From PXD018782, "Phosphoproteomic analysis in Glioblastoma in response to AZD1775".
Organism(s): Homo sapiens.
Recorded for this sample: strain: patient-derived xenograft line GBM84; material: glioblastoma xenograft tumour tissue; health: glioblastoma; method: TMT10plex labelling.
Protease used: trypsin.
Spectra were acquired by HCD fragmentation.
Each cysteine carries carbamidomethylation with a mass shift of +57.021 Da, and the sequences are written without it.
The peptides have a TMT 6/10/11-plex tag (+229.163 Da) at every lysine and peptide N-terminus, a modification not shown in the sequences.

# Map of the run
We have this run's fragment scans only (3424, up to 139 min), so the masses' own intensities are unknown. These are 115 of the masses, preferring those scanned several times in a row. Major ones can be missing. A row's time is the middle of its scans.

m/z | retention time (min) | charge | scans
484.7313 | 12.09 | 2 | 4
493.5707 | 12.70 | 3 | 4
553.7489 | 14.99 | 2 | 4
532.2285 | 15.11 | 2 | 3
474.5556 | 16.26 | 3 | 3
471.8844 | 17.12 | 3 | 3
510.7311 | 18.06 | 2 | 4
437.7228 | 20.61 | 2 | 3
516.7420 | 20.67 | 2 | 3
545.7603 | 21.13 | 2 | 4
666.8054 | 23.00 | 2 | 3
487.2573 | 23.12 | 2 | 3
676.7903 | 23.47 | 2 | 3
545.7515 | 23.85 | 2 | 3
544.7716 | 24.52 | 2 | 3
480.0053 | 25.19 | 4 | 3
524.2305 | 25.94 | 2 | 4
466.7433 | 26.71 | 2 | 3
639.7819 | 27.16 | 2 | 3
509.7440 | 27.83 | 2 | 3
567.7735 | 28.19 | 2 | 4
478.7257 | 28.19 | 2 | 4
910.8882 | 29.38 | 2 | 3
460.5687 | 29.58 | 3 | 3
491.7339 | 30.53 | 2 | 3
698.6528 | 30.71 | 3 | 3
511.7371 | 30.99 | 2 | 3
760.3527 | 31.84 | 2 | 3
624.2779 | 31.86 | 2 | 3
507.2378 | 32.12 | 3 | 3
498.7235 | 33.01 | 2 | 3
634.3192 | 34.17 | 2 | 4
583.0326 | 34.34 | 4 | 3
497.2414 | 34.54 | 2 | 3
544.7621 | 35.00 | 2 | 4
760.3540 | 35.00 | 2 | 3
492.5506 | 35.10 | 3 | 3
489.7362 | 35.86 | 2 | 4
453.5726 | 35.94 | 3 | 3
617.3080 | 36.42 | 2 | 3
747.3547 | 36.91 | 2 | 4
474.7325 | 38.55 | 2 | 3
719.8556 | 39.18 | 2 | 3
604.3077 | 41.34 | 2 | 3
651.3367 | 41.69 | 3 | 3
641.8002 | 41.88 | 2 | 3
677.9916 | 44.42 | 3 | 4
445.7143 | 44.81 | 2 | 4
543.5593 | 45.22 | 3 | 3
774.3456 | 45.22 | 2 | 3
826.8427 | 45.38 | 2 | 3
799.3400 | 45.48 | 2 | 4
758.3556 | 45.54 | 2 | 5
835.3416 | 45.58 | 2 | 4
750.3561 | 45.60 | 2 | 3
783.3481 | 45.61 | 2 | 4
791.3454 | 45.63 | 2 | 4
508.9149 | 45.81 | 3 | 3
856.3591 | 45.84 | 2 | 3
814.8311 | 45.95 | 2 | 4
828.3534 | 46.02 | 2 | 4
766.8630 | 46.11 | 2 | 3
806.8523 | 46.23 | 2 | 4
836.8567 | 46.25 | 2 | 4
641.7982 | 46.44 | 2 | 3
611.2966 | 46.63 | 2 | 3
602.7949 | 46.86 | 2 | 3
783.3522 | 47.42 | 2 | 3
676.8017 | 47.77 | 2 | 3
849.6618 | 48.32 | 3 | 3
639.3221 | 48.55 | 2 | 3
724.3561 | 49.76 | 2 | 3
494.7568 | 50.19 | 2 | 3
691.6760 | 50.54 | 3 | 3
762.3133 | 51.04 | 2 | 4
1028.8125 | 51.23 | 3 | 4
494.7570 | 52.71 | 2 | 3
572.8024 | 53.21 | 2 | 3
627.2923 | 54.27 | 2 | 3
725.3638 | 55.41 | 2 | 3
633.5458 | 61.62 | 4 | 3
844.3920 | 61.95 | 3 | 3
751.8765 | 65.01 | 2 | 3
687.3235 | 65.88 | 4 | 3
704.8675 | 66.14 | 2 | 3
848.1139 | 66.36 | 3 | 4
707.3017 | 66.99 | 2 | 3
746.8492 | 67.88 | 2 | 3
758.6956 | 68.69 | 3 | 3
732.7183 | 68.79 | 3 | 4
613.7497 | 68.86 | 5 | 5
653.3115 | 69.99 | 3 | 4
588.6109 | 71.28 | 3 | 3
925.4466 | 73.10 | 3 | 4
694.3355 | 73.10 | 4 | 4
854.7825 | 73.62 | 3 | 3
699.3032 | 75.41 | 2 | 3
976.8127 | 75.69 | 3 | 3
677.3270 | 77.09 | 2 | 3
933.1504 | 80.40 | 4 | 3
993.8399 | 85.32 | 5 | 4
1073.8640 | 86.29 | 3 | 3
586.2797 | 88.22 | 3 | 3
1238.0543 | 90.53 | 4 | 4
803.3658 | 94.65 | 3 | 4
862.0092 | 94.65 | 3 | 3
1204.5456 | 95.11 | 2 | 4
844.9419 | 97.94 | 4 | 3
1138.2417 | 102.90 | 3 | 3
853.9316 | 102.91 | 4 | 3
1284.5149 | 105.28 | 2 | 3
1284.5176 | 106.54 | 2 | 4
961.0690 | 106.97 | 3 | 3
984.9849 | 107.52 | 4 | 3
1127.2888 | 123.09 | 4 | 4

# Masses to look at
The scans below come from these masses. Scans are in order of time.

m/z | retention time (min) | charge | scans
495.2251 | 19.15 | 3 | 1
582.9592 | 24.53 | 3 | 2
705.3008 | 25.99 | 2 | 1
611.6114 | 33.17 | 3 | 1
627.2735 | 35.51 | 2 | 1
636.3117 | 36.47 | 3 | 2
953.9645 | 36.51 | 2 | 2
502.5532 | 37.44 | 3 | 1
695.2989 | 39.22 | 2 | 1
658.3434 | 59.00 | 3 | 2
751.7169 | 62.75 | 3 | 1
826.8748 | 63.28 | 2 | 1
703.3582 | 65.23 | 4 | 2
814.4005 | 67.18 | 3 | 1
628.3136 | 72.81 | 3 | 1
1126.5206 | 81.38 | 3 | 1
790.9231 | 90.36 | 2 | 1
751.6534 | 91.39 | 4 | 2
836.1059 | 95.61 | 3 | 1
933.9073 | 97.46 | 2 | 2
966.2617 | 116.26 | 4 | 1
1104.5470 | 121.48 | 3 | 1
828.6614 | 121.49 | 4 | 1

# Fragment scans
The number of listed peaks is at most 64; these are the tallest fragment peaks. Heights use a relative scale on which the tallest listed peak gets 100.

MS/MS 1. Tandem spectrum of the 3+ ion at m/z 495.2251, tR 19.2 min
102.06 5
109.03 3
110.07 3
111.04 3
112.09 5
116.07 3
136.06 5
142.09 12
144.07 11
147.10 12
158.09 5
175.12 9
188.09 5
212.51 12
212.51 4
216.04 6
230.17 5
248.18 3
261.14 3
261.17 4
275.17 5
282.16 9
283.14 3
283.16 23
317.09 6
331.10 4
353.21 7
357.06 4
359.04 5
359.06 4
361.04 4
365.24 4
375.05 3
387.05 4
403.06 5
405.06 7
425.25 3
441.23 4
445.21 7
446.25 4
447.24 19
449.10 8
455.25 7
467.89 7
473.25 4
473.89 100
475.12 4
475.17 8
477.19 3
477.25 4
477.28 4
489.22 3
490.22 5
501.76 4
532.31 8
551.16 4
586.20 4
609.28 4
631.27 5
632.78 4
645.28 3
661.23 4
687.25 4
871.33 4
Matches:
- YRPSM[Oxidation]EGY[Phospho]R, probability 0.90
What each peak is: 102.06 is Imm-E; 112.09 is Imm-R-NH3; 158.09 is y1-NH3; 175.12 is y1; 216.04 is Imm-Y(ph); 230.17 is tag ion; 275.17 is b2++; 365.24 is a1; 473.89 is p-CH4SO+++; 475.17 is y3; 489.22 is p-H2O+++; 532.31 is b2-NH3; 586.20 is y4-H2O; 687.25 is y5-CH4SO; 871.33 is y7-CH4SO

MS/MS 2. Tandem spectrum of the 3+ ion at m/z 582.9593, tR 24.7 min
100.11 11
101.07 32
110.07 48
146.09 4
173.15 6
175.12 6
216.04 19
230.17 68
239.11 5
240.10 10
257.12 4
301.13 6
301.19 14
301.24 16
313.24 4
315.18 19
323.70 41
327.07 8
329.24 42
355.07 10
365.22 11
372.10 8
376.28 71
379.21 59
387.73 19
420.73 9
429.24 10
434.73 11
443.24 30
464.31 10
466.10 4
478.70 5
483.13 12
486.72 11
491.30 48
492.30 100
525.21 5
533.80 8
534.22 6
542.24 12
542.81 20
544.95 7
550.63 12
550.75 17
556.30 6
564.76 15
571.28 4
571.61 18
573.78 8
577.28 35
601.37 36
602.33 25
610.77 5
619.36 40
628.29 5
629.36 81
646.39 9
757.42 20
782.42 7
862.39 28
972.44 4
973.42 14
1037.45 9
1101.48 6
Matches:
- VYHQQY[Phospho]QDK, probability 0.99
What each peak is: 101.07 is Imm-Q; 110.07 is Imm-H; 216.04 is Imm-Y(ph); 230.17 is tag ion; 257.12 is internal QQ; 301.13 is internal YH; 301.24 is a1; 315.18 is b3++; 329.24 is b1; 372.10 is internal QY[Phospho]; 376.28 is y1; 379.21 is b4++; 434.73 is b5-NH3++; 443.24 is b5++; 464.31 is a2; 486.72 is y5-H2O++; 491.30 is y2; 492.30 is b2; 550.75 is y6-H2O++; 564.76 is b6++; 577.28 is p-NH3+++; 601.37 is a3; 602.33 is y3-NH3; 619.36 is y3; 628.29 is y7++; 629.36 is b3; 757.42 is b4; 862.39 is y4; 972.44 is y5-H2O; 973.42 is y5-NH3; 1101.48 is y6-NH3

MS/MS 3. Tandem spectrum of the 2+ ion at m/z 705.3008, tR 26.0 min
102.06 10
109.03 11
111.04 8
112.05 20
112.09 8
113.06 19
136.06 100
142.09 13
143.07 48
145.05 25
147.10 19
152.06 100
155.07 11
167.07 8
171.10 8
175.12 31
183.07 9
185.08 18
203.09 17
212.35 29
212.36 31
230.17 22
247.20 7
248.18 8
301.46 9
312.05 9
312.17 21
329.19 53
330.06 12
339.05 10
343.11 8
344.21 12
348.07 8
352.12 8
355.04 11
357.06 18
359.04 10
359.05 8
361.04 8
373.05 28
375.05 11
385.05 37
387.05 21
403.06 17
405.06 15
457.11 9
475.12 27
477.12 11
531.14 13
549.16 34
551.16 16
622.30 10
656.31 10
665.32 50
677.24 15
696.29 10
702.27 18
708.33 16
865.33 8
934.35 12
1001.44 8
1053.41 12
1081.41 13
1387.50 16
Matches:
- NY[Phospho]DYSEPGR, probability 0.98
What each peak is: 102.06 is Imm-E; 112.09 is Imm-R-NH3; 175.12 is y1; 230.17 is tag ion; 312.17 is y3-NH3; 329.19 is y3; 344.21 is b1; 656.31 is p-H3PO4++; 696.29 is p-H2O++; 702.27 is b3; 708.33 is y6; 865.33 is b4; 934.35 is b5-H2O; 1053.41 is a6; 1081.41 is b6

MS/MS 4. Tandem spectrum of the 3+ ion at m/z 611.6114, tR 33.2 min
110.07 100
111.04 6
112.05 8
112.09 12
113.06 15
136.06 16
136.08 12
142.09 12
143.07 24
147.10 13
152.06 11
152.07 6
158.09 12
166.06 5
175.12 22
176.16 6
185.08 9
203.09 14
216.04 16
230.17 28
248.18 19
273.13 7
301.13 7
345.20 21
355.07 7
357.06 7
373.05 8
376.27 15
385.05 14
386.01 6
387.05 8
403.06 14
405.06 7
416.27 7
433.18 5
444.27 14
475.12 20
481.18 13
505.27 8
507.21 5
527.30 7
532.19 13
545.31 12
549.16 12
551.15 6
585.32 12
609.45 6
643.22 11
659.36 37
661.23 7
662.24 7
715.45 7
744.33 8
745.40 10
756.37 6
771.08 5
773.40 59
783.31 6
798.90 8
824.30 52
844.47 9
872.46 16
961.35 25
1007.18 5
Matches:
- DVTNNVHYENY[Phospho]R, probability 0.99
What each peak is: 110.07 is Imm-H; 112.09 is Imm-R-NH3; 136.08 is Imm-Y; 158.09 is y1-NH3; 175.12 is y1; 216.04 is Imm-Y(ph); 230.17 is tag ion; 273.13 is internal HY-CO; 301.13 is internal HY; 345.20 is b1; 416.27 is a2; 444.27 is b2; 481.18 is y6++; 505.27 is b7++; 527.30 is b3-H2O; 532.19 is y3; 545.31 is b3; 643.22 is y4-H2O; 659.36 is b4; 661.23 is y4; 745.40 is a5; 756.37 is b5-NH3; 773.40 is b5; 824.30 is y5; 844.47 is a6; 872.46 is b6; 961.35 is y6

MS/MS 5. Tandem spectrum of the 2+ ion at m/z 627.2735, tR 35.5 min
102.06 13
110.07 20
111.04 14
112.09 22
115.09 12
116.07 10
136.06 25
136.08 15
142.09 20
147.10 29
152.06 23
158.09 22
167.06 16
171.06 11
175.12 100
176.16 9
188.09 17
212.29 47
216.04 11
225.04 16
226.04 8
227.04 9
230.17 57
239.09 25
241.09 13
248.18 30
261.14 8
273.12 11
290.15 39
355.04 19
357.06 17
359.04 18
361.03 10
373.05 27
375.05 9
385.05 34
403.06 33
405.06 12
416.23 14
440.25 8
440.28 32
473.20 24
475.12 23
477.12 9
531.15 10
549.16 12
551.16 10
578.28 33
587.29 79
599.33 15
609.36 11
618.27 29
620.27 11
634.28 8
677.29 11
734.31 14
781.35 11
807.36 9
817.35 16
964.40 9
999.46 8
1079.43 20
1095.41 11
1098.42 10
Matches:
- Y[Phospho]FGGTEDR, probability 0.99
What each peak is: 102.06 is Imm-E; 112.09 is Imm-R-NH3; 136.08 is Imm-Y; 158.09 is y1-NH3; 175.12 is y1; 216.04 is Imm-Y(ph); 230.17 is tag ion; 273.12 is y2-NH3; 290.15 is y2; 473.20 is b1; 578.28 is p-H3PO4++; 618.27 is p-H2O++; 620.27 is b2; 634.28 is y6; 677.29 is b3; 734.31 is b4; 781.35 is y7; 817.35 is b5-H2O; 964.40 is b6; 1079.43 is b7

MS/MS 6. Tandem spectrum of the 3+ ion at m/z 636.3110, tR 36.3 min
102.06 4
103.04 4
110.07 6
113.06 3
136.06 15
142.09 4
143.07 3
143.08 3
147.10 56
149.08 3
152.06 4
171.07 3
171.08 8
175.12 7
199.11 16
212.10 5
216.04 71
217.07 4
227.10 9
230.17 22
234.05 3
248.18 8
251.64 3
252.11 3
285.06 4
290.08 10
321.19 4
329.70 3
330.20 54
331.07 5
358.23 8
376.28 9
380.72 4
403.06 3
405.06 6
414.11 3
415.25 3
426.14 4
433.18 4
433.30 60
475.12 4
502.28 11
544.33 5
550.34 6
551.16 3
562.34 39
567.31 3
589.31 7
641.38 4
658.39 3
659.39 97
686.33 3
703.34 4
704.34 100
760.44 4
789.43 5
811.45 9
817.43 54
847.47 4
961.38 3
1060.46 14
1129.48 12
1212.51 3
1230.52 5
Matches:
- QGSSDIY[Phospho]STPEGK, probability 0.99
What each peak is: 102.06 is Imm-E; 199.11 is internal TP; 216.04 is Imm-Y(ph); 227.10 is internal PE; 230.17 is tag ion; 321.19 is y4-H2O++; 330.20 is y4++; 331.07 is internal Y[Phospho]S; 358.23 is b1; 376.28 is y1; 380.72 is y5++; 415.25 is b2; 433.30 is y2; 502.28 is b3; 544.33 is y3-H2O; 562.34 is y3; 589.31 is b4; 641.38 is y4-H2O; 659.39 is y4; 686.33 is b5-H2O; 704.34 is b5; 760.44 is y5; 789.43 is a6; 817.43 is b6; 847.47 is y6; 1060.46 is b7; 1129.48 is b8-H2O; 1230.52 is b9-H2O

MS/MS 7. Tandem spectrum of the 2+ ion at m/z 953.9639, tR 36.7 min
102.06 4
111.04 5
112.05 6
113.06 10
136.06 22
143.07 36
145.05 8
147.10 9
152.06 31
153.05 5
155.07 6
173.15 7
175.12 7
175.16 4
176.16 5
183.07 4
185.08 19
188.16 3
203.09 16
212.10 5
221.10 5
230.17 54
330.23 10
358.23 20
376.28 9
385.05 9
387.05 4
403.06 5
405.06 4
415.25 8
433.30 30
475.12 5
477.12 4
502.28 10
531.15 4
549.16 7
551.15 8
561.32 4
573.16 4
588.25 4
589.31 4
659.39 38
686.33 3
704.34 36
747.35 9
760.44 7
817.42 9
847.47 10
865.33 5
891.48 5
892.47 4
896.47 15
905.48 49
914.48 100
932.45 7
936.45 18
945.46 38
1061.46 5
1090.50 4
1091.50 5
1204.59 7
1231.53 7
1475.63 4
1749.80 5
The same neutral mass as scan 6, at another charge and at about the same time. The peaks in common include that scan's b4, b5, b6, y1, y2, y4, y5 and y6.
Matches:
- QGSSDIY[Phospho]STPEGK, probability 0.99
What each peak is: 102.06 is Imm-E; 230.17 is tag ion; 330.23 is a1; 358.23 is b1; 376.28 is y1; 415.25 is b2; 433.30 is y2; 502.28 is b3; 561.32 is a4; 589.31 is b4; 659.39 is y4; 686.33 is b5-H2O; 704.34 is b5; 760.44 is y5; 817.42 is b6; 847.47 is y6; 1090.50 is y7; 1091.50 is y7 isotope

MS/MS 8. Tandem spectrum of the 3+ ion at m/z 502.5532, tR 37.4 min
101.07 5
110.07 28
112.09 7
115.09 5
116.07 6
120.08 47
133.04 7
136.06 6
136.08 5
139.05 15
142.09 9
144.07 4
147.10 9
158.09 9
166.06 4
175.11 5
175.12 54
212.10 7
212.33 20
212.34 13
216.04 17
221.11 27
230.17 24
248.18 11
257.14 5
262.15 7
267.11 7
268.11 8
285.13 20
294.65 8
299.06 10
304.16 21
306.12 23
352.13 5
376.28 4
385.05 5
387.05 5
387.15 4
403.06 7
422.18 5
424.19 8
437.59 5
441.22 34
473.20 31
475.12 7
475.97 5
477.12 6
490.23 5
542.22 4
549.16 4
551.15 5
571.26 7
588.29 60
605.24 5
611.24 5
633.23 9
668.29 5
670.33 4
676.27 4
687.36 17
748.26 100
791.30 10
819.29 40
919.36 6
Matches:
- Y[Phospho]CDAVFHER, probability 0.99
What each peak is: 110.07 is Imm-H; 112.09 is Imm-R-NH3; 120.08 is Imm-F; 133.04 is Imm-C(cam); 136.08 is Imm-Y; 158.09 is y1-NH3; 175.12 is y1; 216.04 is Imm-Y(ph); 221.11 is y3++; 230.17 is tag ion; 257.14 is internal FH-CO; 267.11 is internal HE; 285.13 is internal FH; 294.65 is y4++; 304.16 is y2; 424.19 is y3-NH3; 441.22 is y3; 473.20 is b1; 571.26 is y4-NH3; 588.29 is y4; 605.24 is a2; 633.23 is b2; 670.33 is y5-NH3; 687.36 is y5; 748.26 is b3; 791.30 is a4; 819.29 is b4

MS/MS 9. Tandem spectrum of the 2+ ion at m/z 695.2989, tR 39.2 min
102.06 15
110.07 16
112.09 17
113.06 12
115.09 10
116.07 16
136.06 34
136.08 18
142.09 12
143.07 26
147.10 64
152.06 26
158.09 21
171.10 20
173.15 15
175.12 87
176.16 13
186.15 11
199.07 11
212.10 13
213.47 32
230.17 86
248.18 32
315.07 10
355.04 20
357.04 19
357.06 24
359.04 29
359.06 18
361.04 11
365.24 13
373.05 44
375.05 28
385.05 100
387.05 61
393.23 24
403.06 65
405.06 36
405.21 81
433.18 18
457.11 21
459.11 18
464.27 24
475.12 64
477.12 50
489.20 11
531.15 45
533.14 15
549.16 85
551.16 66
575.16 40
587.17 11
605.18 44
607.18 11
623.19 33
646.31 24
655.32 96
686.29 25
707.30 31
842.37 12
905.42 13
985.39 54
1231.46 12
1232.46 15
Matches:
- YAY[Phospho]YDTER, probability 0.95
What each peak is: 102.06 is Imm-E; 112.09 is Imm-R-NH3; 136.08 is Imm-Y; 158.09 is y1-NH3; 175.12 is y1; 230.17 is tag ion; 365.24 is a1; 393.23 is b1; 405.21 is y3; 464.27 is b2; 646.31 is p-H3PO4++; 686.29 is p-H2O++; 707.30 is b3; 985.39 is b5

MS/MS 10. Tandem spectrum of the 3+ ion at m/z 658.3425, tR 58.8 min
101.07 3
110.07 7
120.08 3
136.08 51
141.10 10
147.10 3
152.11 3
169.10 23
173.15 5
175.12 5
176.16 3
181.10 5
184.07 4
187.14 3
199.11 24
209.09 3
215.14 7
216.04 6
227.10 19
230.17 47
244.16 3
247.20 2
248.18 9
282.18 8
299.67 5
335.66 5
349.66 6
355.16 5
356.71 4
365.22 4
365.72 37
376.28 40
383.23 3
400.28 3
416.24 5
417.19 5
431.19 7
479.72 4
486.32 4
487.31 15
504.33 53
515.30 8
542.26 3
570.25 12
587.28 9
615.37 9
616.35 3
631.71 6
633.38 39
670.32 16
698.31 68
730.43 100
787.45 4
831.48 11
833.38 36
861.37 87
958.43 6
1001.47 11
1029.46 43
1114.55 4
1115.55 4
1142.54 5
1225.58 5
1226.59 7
Matches:
- PY[Phospho]QYPALTPEQK, probability 0.99
What each peak is: 101.07 is Imm-Q; 136.08 is Imm-Y; 141.10 is internal PA-CO; 169.10 is internal PA; 181.10 is internal TP-H2O; 187.14 is internal LT-CO; 199.11 is internal TP; 209.09 is internal PE-H2O; 215.14 is internal LT; 216.04 is Imm-Y(ph); 227.10 is internal PE; 230.17 is tag ion; 244.16 is y2-NH3++; 282.18 is internal PAL; 355.16 is internal PEQ; 356.71 is y4-H2O++; 365.72 is y4++; 376.28 is y1; 383.23 is internal PALT; 416.24 is y5++; 486.32 is y2-H2O; 487.31 is y2-NH3; 504.33 is y2; 542.26 is a2; 570.25 is b2; 615.37 is y3-H2O; 616.35 is y3-NH3; 633.38 is y3; 670.32 is a3; 698.31 is b3; 730.43 is y4; 831.48 is y5; 833.38 is a4; 861.37 is b4; 958.43 is b5; 1001.47 is a6; 1029.46 is b6; 1114.55 is a7; 1115.55 is a7 isotope; 1142.54 is b7; 1225.58 is b8-H2O; 1226.59 is b8-H2O isotope

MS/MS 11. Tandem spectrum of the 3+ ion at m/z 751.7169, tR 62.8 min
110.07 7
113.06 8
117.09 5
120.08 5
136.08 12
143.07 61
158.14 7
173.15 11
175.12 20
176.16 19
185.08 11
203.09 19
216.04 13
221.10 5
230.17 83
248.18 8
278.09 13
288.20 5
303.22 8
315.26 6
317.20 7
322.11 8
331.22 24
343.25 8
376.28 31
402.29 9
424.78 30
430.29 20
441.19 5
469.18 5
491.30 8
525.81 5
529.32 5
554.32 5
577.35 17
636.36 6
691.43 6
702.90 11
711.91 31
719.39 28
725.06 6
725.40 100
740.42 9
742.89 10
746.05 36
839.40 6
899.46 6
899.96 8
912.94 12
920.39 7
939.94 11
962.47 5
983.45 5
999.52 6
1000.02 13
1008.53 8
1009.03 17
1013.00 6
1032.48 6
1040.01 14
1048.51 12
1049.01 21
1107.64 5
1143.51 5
Matches:
- TVFYY[Phospho]YGSDKDK, probability 0.90
- TVFY[Phospho]YYGSDKDK, probability 0.05
What each peak is for the first candidate: 120.08 is Imm-F; 136.08 is Imm-Y; 216.04 is Imm-Y(ph); 230.17 is tag ion; 303.22 is a1; 331.22 is b1; 376.28 is y1; 402.29 is a2; 424.78 is y3++; 430.29 is b2; 491.30 is y2; 525.81 is y5++; 554.32 is y6++; 577.35 is b3; 740.42 is b4; 746.05 is p-NH3+++; 983.45 is b5; 1107.64 is y6

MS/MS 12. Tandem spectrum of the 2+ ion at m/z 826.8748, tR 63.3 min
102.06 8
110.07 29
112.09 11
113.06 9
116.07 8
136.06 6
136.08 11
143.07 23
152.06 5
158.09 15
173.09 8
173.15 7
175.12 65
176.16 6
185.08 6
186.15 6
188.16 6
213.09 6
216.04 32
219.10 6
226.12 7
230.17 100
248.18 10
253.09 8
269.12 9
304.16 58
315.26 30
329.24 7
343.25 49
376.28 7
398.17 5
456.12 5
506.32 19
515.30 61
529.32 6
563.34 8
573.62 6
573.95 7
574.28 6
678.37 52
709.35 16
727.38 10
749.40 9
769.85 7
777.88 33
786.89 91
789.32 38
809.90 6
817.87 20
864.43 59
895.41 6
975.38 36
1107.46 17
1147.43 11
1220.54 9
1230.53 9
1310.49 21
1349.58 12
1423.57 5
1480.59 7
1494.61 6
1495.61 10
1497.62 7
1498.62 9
Matches:
- LYGDADY[Phospho]LEER, probability 0.99
What each peak is: 102.06 is Imm-E; 112.09 is Imm-R-NH3; 136.08 is Imm-Y; 158.09 is y1-NH3; 175.12 is y1; 216.04 is Imm-Y(ph); 230.17 is tag ion; 304.16 is y2; 315.26 is a1; 343.25 is b1; 506.32 is b2; 563.34 is b3; 678.37 is b4; 749.40 is b5; 777.88 is p-H3PO4++; 789.32 is y5; 817.87 is p-H2O++; 864.43 is b6; 975.38 is y7; 1107.46 is b7; 1147.43 is y9; 1220.54 is b8; 1310.49 is y10; 1349.58 is b9

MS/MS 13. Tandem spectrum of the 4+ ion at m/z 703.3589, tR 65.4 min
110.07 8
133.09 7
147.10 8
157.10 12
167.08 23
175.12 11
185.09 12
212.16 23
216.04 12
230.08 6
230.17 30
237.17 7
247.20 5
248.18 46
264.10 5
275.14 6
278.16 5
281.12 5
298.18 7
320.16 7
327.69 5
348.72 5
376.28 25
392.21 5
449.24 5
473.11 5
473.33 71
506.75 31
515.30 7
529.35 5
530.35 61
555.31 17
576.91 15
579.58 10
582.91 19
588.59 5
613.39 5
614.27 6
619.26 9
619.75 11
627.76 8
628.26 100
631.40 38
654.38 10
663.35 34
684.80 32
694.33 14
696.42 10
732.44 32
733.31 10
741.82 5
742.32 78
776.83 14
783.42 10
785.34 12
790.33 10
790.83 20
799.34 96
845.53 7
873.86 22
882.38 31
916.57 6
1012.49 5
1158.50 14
Matches:
- TSHVENDY[Phospho]IDNPSLALTTGPK, probability 0.99
What each peak is: 110.07 is Imm-H; 157.10 is internal PS-CO; 167.08 is internal PS-H2O; 185.09 is internal PS; 216.04 is Imm-Y(ph); 230.08 is internal ND; 230.17 is tag ion; 237.17 is y2++; 278.16 is b3++; 298.18 is internal PSL; 327.69 is b4++; 376.28 is y1; 392.21 is b5++; 449.24 is b6++; 473.11 is internal NDY[Phospho]; 473.33 is y2; 506.75 is b7++; 530.35 is y3; 555.31 is b3; 613.39 is y4-H2O; 619.26 is b8-H2O++; 619.75 is b8-NH3++; 628.26 is b8++; 631.40 is y4; 684.80 is b9++; 732.44 is y5; 733.31 is b10-H2O++; 742.32 is b10++; 783.42 is b5; 790.33 is b11-H2O++; 790.83 is b11-NH3++; 799.34 is b11++; 845.53 is y6; 882.38 is b13-H2O++; 916.57 is y7; 1012.49 is b7

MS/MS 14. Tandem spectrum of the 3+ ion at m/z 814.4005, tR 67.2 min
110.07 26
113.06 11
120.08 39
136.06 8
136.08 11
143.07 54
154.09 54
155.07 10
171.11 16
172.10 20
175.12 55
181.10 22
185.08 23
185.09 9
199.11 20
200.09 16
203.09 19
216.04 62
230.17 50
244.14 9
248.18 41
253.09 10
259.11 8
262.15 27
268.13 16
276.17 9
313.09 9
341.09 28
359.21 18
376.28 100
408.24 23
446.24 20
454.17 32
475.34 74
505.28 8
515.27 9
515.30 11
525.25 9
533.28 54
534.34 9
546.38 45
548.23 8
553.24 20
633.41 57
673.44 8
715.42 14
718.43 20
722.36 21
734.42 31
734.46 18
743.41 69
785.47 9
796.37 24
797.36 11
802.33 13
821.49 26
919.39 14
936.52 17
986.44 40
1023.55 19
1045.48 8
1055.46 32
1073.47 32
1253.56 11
Matches:
- ESSPLY[Phospho]SPTFSDSTSAVK, probability 0.99
What each peak is: 120.08 is Imm-F; 136.08 is Imm-Y; 171.11 is internal AV; 181.10 is internal PT-H2O; 185.09 is internal SP; 199.11 is internal PT; 216.04 is Imm-Y(ph); 230.17 is tag ion; 359.21 is b1; 376.28 is y1; 446.24 is b2; 454.17 is internal PLY[Phospho]; 475.34 is y2; 505.28 is a3; 515.27 is b3-H2O; 533.28 is b3; 546.38 is y3; 548.23 is internal PTFSD; 633.41 is y4; 715.42 is a5; 734.46 is y5; 743.41 is b5; 821.49 is y6; 936.52 is y7; 986.44 is b6; 1023.55 is y8; 1045.48 is a7; 1055.46 is b7-H2O; 1073.47 is b7; 1253.56 is b9-H2O

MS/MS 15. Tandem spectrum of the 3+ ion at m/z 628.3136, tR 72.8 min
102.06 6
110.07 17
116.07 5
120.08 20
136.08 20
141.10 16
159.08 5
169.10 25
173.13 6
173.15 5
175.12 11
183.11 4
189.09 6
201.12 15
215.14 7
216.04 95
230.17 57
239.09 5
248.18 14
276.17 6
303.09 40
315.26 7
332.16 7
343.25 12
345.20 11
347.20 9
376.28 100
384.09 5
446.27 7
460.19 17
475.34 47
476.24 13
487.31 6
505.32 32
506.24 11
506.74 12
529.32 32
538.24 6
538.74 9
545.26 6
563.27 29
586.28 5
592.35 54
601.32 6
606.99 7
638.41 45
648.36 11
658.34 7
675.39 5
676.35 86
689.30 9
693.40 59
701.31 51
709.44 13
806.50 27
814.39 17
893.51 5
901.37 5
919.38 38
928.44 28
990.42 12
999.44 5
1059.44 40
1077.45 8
Matches:
- DMSLY[Phospho]ASLTSEK, probability 0.99
What each peak is: 102.06 is Imm-E; 136.08 is Imm-Y; 159.08 is internal AS; 173.13 is internal SL-CO; 183.11 is internal SL-H2O; 189.09 is internal TS; 201.12 is internal SL; 215.14 is internal LT; 216.04 is Imm-Y(ph); 230.17 is tag ion; 345.20 is b1; 347.20 is y4++; 376.28 is y1; 476.24 is b2; 487.31 is y2-H2O; 505.32 is y2; 545.26 is b3-H2O; 563.27 is b3; 592.35 is y3; 648.36 is a4; 658.34 is b4-H2O; 675.39 is y4-H2O; 676.35 is b4; 693.40 is y4; 893.51 is y6; 901.37 is b5-H2O; 919.38 is b5; 990.42 is b6; 1059.44 is b7-H2O; 1077.45 is b7

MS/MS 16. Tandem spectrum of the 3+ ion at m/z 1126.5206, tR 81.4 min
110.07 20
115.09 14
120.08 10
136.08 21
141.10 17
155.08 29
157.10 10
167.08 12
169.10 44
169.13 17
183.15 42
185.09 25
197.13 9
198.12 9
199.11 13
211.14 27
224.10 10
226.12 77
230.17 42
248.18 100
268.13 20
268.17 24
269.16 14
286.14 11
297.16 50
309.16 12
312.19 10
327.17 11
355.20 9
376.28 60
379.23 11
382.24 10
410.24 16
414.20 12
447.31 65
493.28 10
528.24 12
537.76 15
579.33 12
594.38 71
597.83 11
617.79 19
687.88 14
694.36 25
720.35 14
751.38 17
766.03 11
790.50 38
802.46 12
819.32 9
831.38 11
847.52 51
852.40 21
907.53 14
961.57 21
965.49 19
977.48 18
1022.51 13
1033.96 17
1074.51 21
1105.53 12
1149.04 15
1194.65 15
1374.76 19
Matches:
- SVYDGPEQEEYSTFVIDDPQETY[Phospho]K, probability 0.90
What each peak is: 120.08 is Imm-F; 136.08 is Imm-Y; 230.17 is tag ion; 376.28 is y1; 537.76 is y6++; 579.33 is b3; 694.36 is b4; 720.35 is y3; 751.38 is b5; 831.38 is y4-H2O; 977.48 is b7; 1074.51 is y6; 1105.53 is b8

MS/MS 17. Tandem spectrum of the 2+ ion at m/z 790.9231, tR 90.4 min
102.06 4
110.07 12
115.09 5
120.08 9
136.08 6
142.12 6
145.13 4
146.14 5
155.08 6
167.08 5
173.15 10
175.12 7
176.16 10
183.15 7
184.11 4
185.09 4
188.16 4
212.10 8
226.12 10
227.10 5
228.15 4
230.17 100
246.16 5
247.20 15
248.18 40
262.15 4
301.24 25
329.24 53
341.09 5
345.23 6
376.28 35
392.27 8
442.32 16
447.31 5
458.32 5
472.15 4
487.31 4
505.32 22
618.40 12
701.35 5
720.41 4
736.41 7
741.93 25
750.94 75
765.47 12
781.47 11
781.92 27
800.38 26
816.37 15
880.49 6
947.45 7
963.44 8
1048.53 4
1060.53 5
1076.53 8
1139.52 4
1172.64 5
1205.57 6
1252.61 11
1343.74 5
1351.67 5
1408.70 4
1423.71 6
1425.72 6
Matches:
- VLNM[Oxidation]M[Oxidation]PEEK, probability 0.95
What each peak is: 102.06 is Imm-E; 230.17 is tag ion; 301.24 is a1; 329.24 is b1; 376.28 is y1; 442.32 is b2; 487.31 is y2-H2O; 505.32 is y2; 781.92 is p-H2O++; 1076.53 is b7; 1139.52 is y7; 1205.57 is b8; 1252.61 is y8

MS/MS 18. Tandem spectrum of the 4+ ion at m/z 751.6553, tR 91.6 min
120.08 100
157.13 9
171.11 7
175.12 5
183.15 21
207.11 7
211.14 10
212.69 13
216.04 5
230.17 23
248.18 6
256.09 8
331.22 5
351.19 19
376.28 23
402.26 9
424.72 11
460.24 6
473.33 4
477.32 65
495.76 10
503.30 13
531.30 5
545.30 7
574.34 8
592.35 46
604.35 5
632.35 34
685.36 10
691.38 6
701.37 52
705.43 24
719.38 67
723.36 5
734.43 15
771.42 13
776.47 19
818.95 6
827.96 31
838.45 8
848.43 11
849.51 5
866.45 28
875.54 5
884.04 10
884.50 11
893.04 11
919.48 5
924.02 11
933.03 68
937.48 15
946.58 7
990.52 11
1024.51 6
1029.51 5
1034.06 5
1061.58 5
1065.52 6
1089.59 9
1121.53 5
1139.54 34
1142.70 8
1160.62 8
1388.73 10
Matches:
- TATESFASDPILY[Phospho]RPVAVALDTK, probability 0.99
What each peak is: 120.08 is Imm-F; 171.11 is internal VA; 183.15 is internal PI-CO; 211.14 is internal PI; 216.04 is Imm-Y(ph); 230.17 is tag ion; 331.22 is b1; 376.28 is y1; 402.26 is b2; 477.32 is y2; 503.30 is b3; 574.34 is y3-H2O; 592.35 is y3; 604.35 is a4; 632.35 is b4; 691.38 is a5; 701.37 is b5-H2O; 705.43 is y4; 719.38 is b5; 723.36 is internal PILY[Phospho]R; 771.42 is y11++; 776.47 is y5; 818.95 is y12-H2O++; 827.96 is y12++; 838.45 is a6; 848.43 is b6-H2O; 866.45 is b6; 875.54 is y6; 884.50 is y13++; 919.48 is b7-H2O; 924.02 is y14-H2O++; 933.03 is y14++; 937.48 is b7; 946.58 is y7; 1024.51 is b8; 1029.51 is b16++; 1034.06 is y16++; 1121.53 is b9-H2O; 1139.54 is b9; 1142.70 is y9

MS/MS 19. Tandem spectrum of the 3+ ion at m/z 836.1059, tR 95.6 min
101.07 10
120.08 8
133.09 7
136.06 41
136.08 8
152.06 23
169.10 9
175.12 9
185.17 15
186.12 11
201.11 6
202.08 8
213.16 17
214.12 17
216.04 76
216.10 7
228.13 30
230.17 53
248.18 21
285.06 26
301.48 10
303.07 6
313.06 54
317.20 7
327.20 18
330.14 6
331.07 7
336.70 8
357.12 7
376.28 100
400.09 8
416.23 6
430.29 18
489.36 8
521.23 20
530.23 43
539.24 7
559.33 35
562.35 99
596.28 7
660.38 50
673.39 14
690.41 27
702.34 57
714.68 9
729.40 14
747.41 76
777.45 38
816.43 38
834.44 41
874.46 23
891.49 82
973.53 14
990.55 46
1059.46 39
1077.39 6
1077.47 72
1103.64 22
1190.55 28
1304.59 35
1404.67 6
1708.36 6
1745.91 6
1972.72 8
Matches:
- SLETSSY[Phospho]LNVLVNSQWK, probability 0.99
What each peak is: 101.07 is Imm-Q; 136.08 is Imm-Y; 185.17 is internal VL-CO; 186.12 is internal NV-CO; 202.08 is internal NS; 213.16 is internal VL; 214.12 is internal NV; 216.04 is Imm-Y(ph); 216.10 is internal SQ; 228.13 is internal LN; 230.17 is tag ion; 303.07 is internal SY[Phospho]-CO; 313.06 is internal SY[Phospho]-H2O; 317.20 is b1; 327.20 is internal LNV; 330.14 is internal NSQ; 331.07 is internal SY[Phospho]; 357.12 is internal Y[Phospho]L; 376.28 is y1; 430.29 is b2; 559.33 is b3; 562.35 is y2; 660.38 is b4; 673.39 is y3-NH3; 690.41 is y3; 729.40 is b5-H2O; 747.41 is b5; 777.45 is y4; 816.43 is b6-H2O; 834.44 is b6; 874.46 is y5-NH3; 891.49 is y5; 973.53 is y6-NH3; 990.55 is y6; 1059.46 is b7-H2O; 1077.47 is b7; 1103.64 is y7; 1190.55 is b8; 1304.59 is b9

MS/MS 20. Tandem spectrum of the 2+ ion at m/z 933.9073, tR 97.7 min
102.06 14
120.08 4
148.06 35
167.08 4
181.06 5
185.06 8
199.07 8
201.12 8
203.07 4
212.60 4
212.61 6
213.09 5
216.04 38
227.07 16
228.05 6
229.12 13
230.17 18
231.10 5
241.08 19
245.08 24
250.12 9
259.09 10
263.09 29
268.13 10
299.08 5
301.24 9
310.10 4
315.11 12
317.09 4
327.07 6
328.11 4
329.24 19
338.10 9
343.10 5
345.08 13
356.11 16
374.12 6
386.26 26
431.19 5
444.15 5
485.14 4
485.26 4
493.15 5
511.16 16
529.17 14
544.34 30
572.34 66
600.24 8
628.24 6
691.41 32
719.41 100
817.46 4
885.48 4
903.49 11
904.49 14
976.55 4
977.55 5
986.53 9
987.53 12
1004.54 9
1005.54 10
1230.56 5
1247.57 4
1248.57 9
Matches:
- VGWFPSTY[Phospho]VEEDE, probability 0.99
What each peak is: 102.06 is Imm-E; 120.08 is Imm-F; 148.06 is y1; 201.12 is internal VE-CO; 216.04 is Imm-Y(ph); 229.12 is internal VE; 230.17 is tag ion; 231.10 is internal EE-CO; 241.08 is internal EE-H2O; 245.08 is y2-H2O; 259.09 is internal EE; 263.09 is y2; 301.24 is a1; 315.11 is internal Y[Phospho]V-CO; 317.09 is internal TY[Phospho]-CO; 327.07 is internal TY[Phospho]-H2O; 329.24 is b1; 343.10 is internal Y[Phospho]V; 345.08 is internal TY[Phospho]; 374.12 is y3-H2O; 386.26 is b2; 444.15 is internal TY[Phospho]V; 529.17 is internal PSTY[Phospho]; 544.34 is a3; 572.34 is b3; 628.24 is internal PSTY[Phospho]V; 691.41 is a4; 719.41 is b4; 885.48 is b6-H2O; 903.49 is b6; 976.55 is a7; 977.55 is a7 isotope; 986.53 is b7-H2O; 1004.54 is b7; 1005.54 is b7 isotope; 1247.57 is b8

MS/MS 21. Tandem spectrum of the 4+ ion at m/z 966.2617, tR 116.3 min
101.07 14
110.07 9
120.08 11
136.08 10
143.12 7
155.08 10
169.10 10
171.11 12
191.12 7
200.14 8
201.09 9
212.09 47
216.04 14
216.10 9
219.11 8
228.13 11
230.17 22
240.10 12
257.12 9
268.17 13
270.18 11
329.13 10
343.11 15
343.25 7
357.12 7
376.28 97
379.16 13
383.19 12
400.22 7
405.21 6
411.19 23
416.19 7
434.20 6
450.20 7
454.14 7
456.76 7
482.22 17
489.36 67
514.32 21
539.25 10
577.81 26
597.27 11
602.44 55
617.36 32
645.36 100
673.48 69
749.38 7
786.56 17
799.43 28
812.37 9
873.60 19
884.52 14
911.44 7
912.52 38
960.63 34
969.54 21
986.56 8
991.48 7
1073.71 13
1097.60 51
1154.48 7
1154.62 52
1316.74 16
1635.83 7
Matches:
- LGGGMPGLGQGPPTDAPAVDTAEQVY[Phospho]ISSLALLK, probability 0.99
What each peak is: 101.07 is Imm-Q; 136.08 is Imm-Y; 143.12 is internal GL-CO; 155.08 is internal PG; 169.10 is internal AP; 171.11 is internal GL; 200.14 is internal QV-CO; 201.09 is internal AE; 216.04 is Imm-Y(ph); 228.13 is internal QV; 230.17 is tag ion; 268.17 is internal PGL; 329.13 is internal Y[Phospho]I-CO; 343.11 is internal VY[Phospho]; 343.25 is b1; 357.12 is internal Y[Phospho]I; 376.28 is y1; 383.19 is internal PAVD; 411.19 is internal PPTD; 482.22 is internal PPTDA; 489.36 is y2; 514.32 is b4; 602.44 is y3; 617.36 is a5; 645.36 is b5; 673.48 is y4; 786.56 is y5; 799.43 is b7; 873.60 is y6; 884.52 is a8; 912.52 is b8; 960.63 is y7; 969.54 is b9; 1073.71 is y8; 1097.60 is b10; 1154.62 is b11; 1316.74 is y9; 1635.83 is b16

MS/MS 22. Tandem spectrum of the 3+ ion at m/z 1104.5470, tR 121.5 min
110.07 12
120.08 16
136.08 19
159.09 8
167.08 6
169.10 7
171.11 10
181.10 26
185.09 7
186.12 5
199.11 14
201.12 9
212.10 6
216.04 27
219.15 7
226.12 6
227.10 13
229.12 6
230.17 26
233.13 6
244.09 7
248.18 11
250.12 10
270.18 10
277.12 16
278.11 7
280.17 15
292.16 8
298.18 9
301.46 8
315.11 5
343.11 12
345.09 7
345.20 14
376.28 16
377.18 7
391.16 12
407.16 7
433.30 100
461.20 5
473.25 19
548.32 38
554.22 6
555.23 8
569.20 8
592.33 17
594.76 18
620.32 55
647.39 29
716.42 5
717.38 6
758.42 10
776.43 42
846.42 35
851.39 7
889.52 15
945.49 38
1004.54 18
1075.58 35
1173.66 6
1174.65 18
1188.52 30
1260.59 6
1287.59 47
Matches:
- DQFPEVY[Phospho]VPTVFENYVADIEVDGK, probability 0.99
What each peak is: 120.08 is Imm-F; 136.08 is Imm-Y; 171.11 is internal VA; 181.10 is internal PT-H2O; 199.11 is internal PT; 201.12 is internal TV; 216.04 is Imm-Y(ph); 227.10 is internal PE; 229.12 is internal EV; 230.17 is tag ion; 244.09 is internal EN; 250.12 is internal NY-CO; 277.12 is internal FE; 278.11 is internal NY; 280.17 is internal VPT-H2O; 298.18 is internal VPT; 315.11 is internal VY[Phospho]-CO; 343.11 is internal VY[Phospho]; 345.20 is b1; 376.28 is y1; 377.18 is internal NYV; 391.16 is internal FEN; 407.16 is internal ENY; 433.30 is y2; 473.25 is b2; 548.32 is y3; 554.22 is internal FENY; 569.20 is internal PEVY[Phospho]; 592.33 is a3; 620.32 is b3; 647.39 is y4; 717.38 is b4; 758.42 is y5-H2O; 776.43 is y5; 846.42 is b5; 889.52 is y6; 945.49 is b6; 1004.54 is y7; 1075.58 is y8; 1174.65 is y9; 1188.52 is b7; 1287.59 is b8

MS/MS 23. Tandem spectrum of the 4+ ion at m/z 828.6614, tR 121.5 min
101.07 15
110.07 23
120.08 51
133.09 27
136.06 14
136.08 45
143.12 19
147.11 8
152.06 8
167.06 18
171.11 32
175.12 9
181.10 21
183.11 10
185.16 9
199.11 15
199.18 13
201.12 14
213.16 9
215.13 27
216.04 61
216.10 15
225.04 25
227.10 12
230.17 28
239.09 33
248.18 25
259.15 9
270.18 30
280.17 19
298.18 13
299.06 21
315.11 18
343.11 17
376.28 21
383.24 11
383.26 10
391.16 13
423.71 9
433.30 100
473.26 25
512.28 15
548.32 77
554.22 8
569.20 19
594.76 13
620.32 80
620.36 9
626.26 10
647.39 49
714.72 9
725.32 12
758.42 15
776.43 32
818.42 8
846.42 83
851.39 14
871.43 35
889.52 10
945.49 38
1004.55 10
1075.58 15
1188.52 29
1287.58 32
Same neutral mass as scan 22, in a different charge state and at about the same time. The peaks in common include that scan's y1, y2, y3, y4, y5, y6, y7 and y8.
Matches:
- DQFPEVY[Phospho]VPTVFENYVADIEVDGK, probability 0.99
What each peak is: 101.07 is Imm-Q; 120.08 is Imm-F; 136.08 is Imm-Y; 143.12 is internal VA-CO; 171.11 is internal VA; 181.10 is internal PT-H2O; 183.11 is internal TV-H2O; 199.11 is internal PT; 201.12 is internal TV; 216.04 is Imm-Y(ph); 227.10 is internal PE; 230.17 is tag ion; 280.17 is internal VPT-H2O; 298.18 is internal VPT; 315.11 is internal VY[Phospho]-CO; 343.11 is internal VY[Phospho]; 376.28 is y1; 391.16 is internal FEN; 433.30 is y2; 473.26 is b2; 548.32 is y3; 554.22 is internal FENY; 569.20 is internal PEVY[Phospho]; 620.32 is b3; 647.39 is y4; 758.42 is y5-H2O; 776.43 is y5; 818.42 is a5; 846.42 is b5; 889.52 is y6; 945.49 is b6; 1004.55 is y7; 1075.58 is y8; 1188.52 is b7; 1287.58 is b8

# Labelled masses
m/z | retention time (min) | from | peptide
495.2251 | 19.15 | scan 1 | YRPSM[Oxidation]EGY[Phospho]R
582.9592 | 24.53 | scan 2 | VYHQQY[Phospho]QDK
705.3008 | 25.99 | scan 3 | NY[Phospho]DYSEPGR
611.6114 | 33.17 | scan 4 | DVTNNVHYENY[Phospho]R
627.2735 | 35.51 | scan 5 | Y[Phospho]FGGTEDR
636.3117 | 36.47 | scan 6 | QGSSDIY[Phospho]STPEGK
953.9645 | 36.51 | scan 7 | QGSSDIY[Phospho]STPEGK
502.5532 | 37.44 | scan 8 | Y[Phospho]CDAVFHER
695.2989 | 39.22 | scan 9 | YAY[Phospho]YDTER
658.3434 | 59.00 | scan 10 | PY[Phospho]QYPALTPEQK
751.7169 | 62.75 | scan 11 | TVFYY[Phospho]YGSDKDK (site uncertain)
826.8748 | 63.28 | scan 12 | LYGDADY[Phospho]LEER
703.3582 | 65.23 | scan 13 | TSHVENDY[Phospho]IDNPSLALTTGPK
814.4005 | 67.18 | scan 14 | ESSPLY[Phospho]SPTFSDSTSAVK
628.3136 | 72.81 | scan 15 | DMSLY[Phospho]ASLTSEK
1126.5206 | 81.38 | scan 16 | SVYDGPEQEEYSTFVIDDPQETY[Phospho]K
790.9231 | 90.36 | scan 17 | VLNM[Oxidation]M[Oxidation]PEEK
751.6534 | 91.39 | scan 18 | TATESFASDPILY[Phospho]RPVAVALDTK
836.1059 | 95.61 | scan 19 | SLETSSY[Phospho]LNVLVNSQWK
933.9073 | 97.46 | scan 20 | VGWFPSTY[Phospho]VEEDE
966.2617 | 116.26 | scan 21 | LGGGMPGLGQGPPTDAPAVDTAEQVY[Phospho]ISSLALLK
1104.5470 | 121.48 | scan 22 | DQFPEVY[Phospho]VPTVFENYVADIEVDGK
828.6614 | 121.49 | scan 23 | DQFPEVY[Phospho]VPTVFENYVADIEVDGK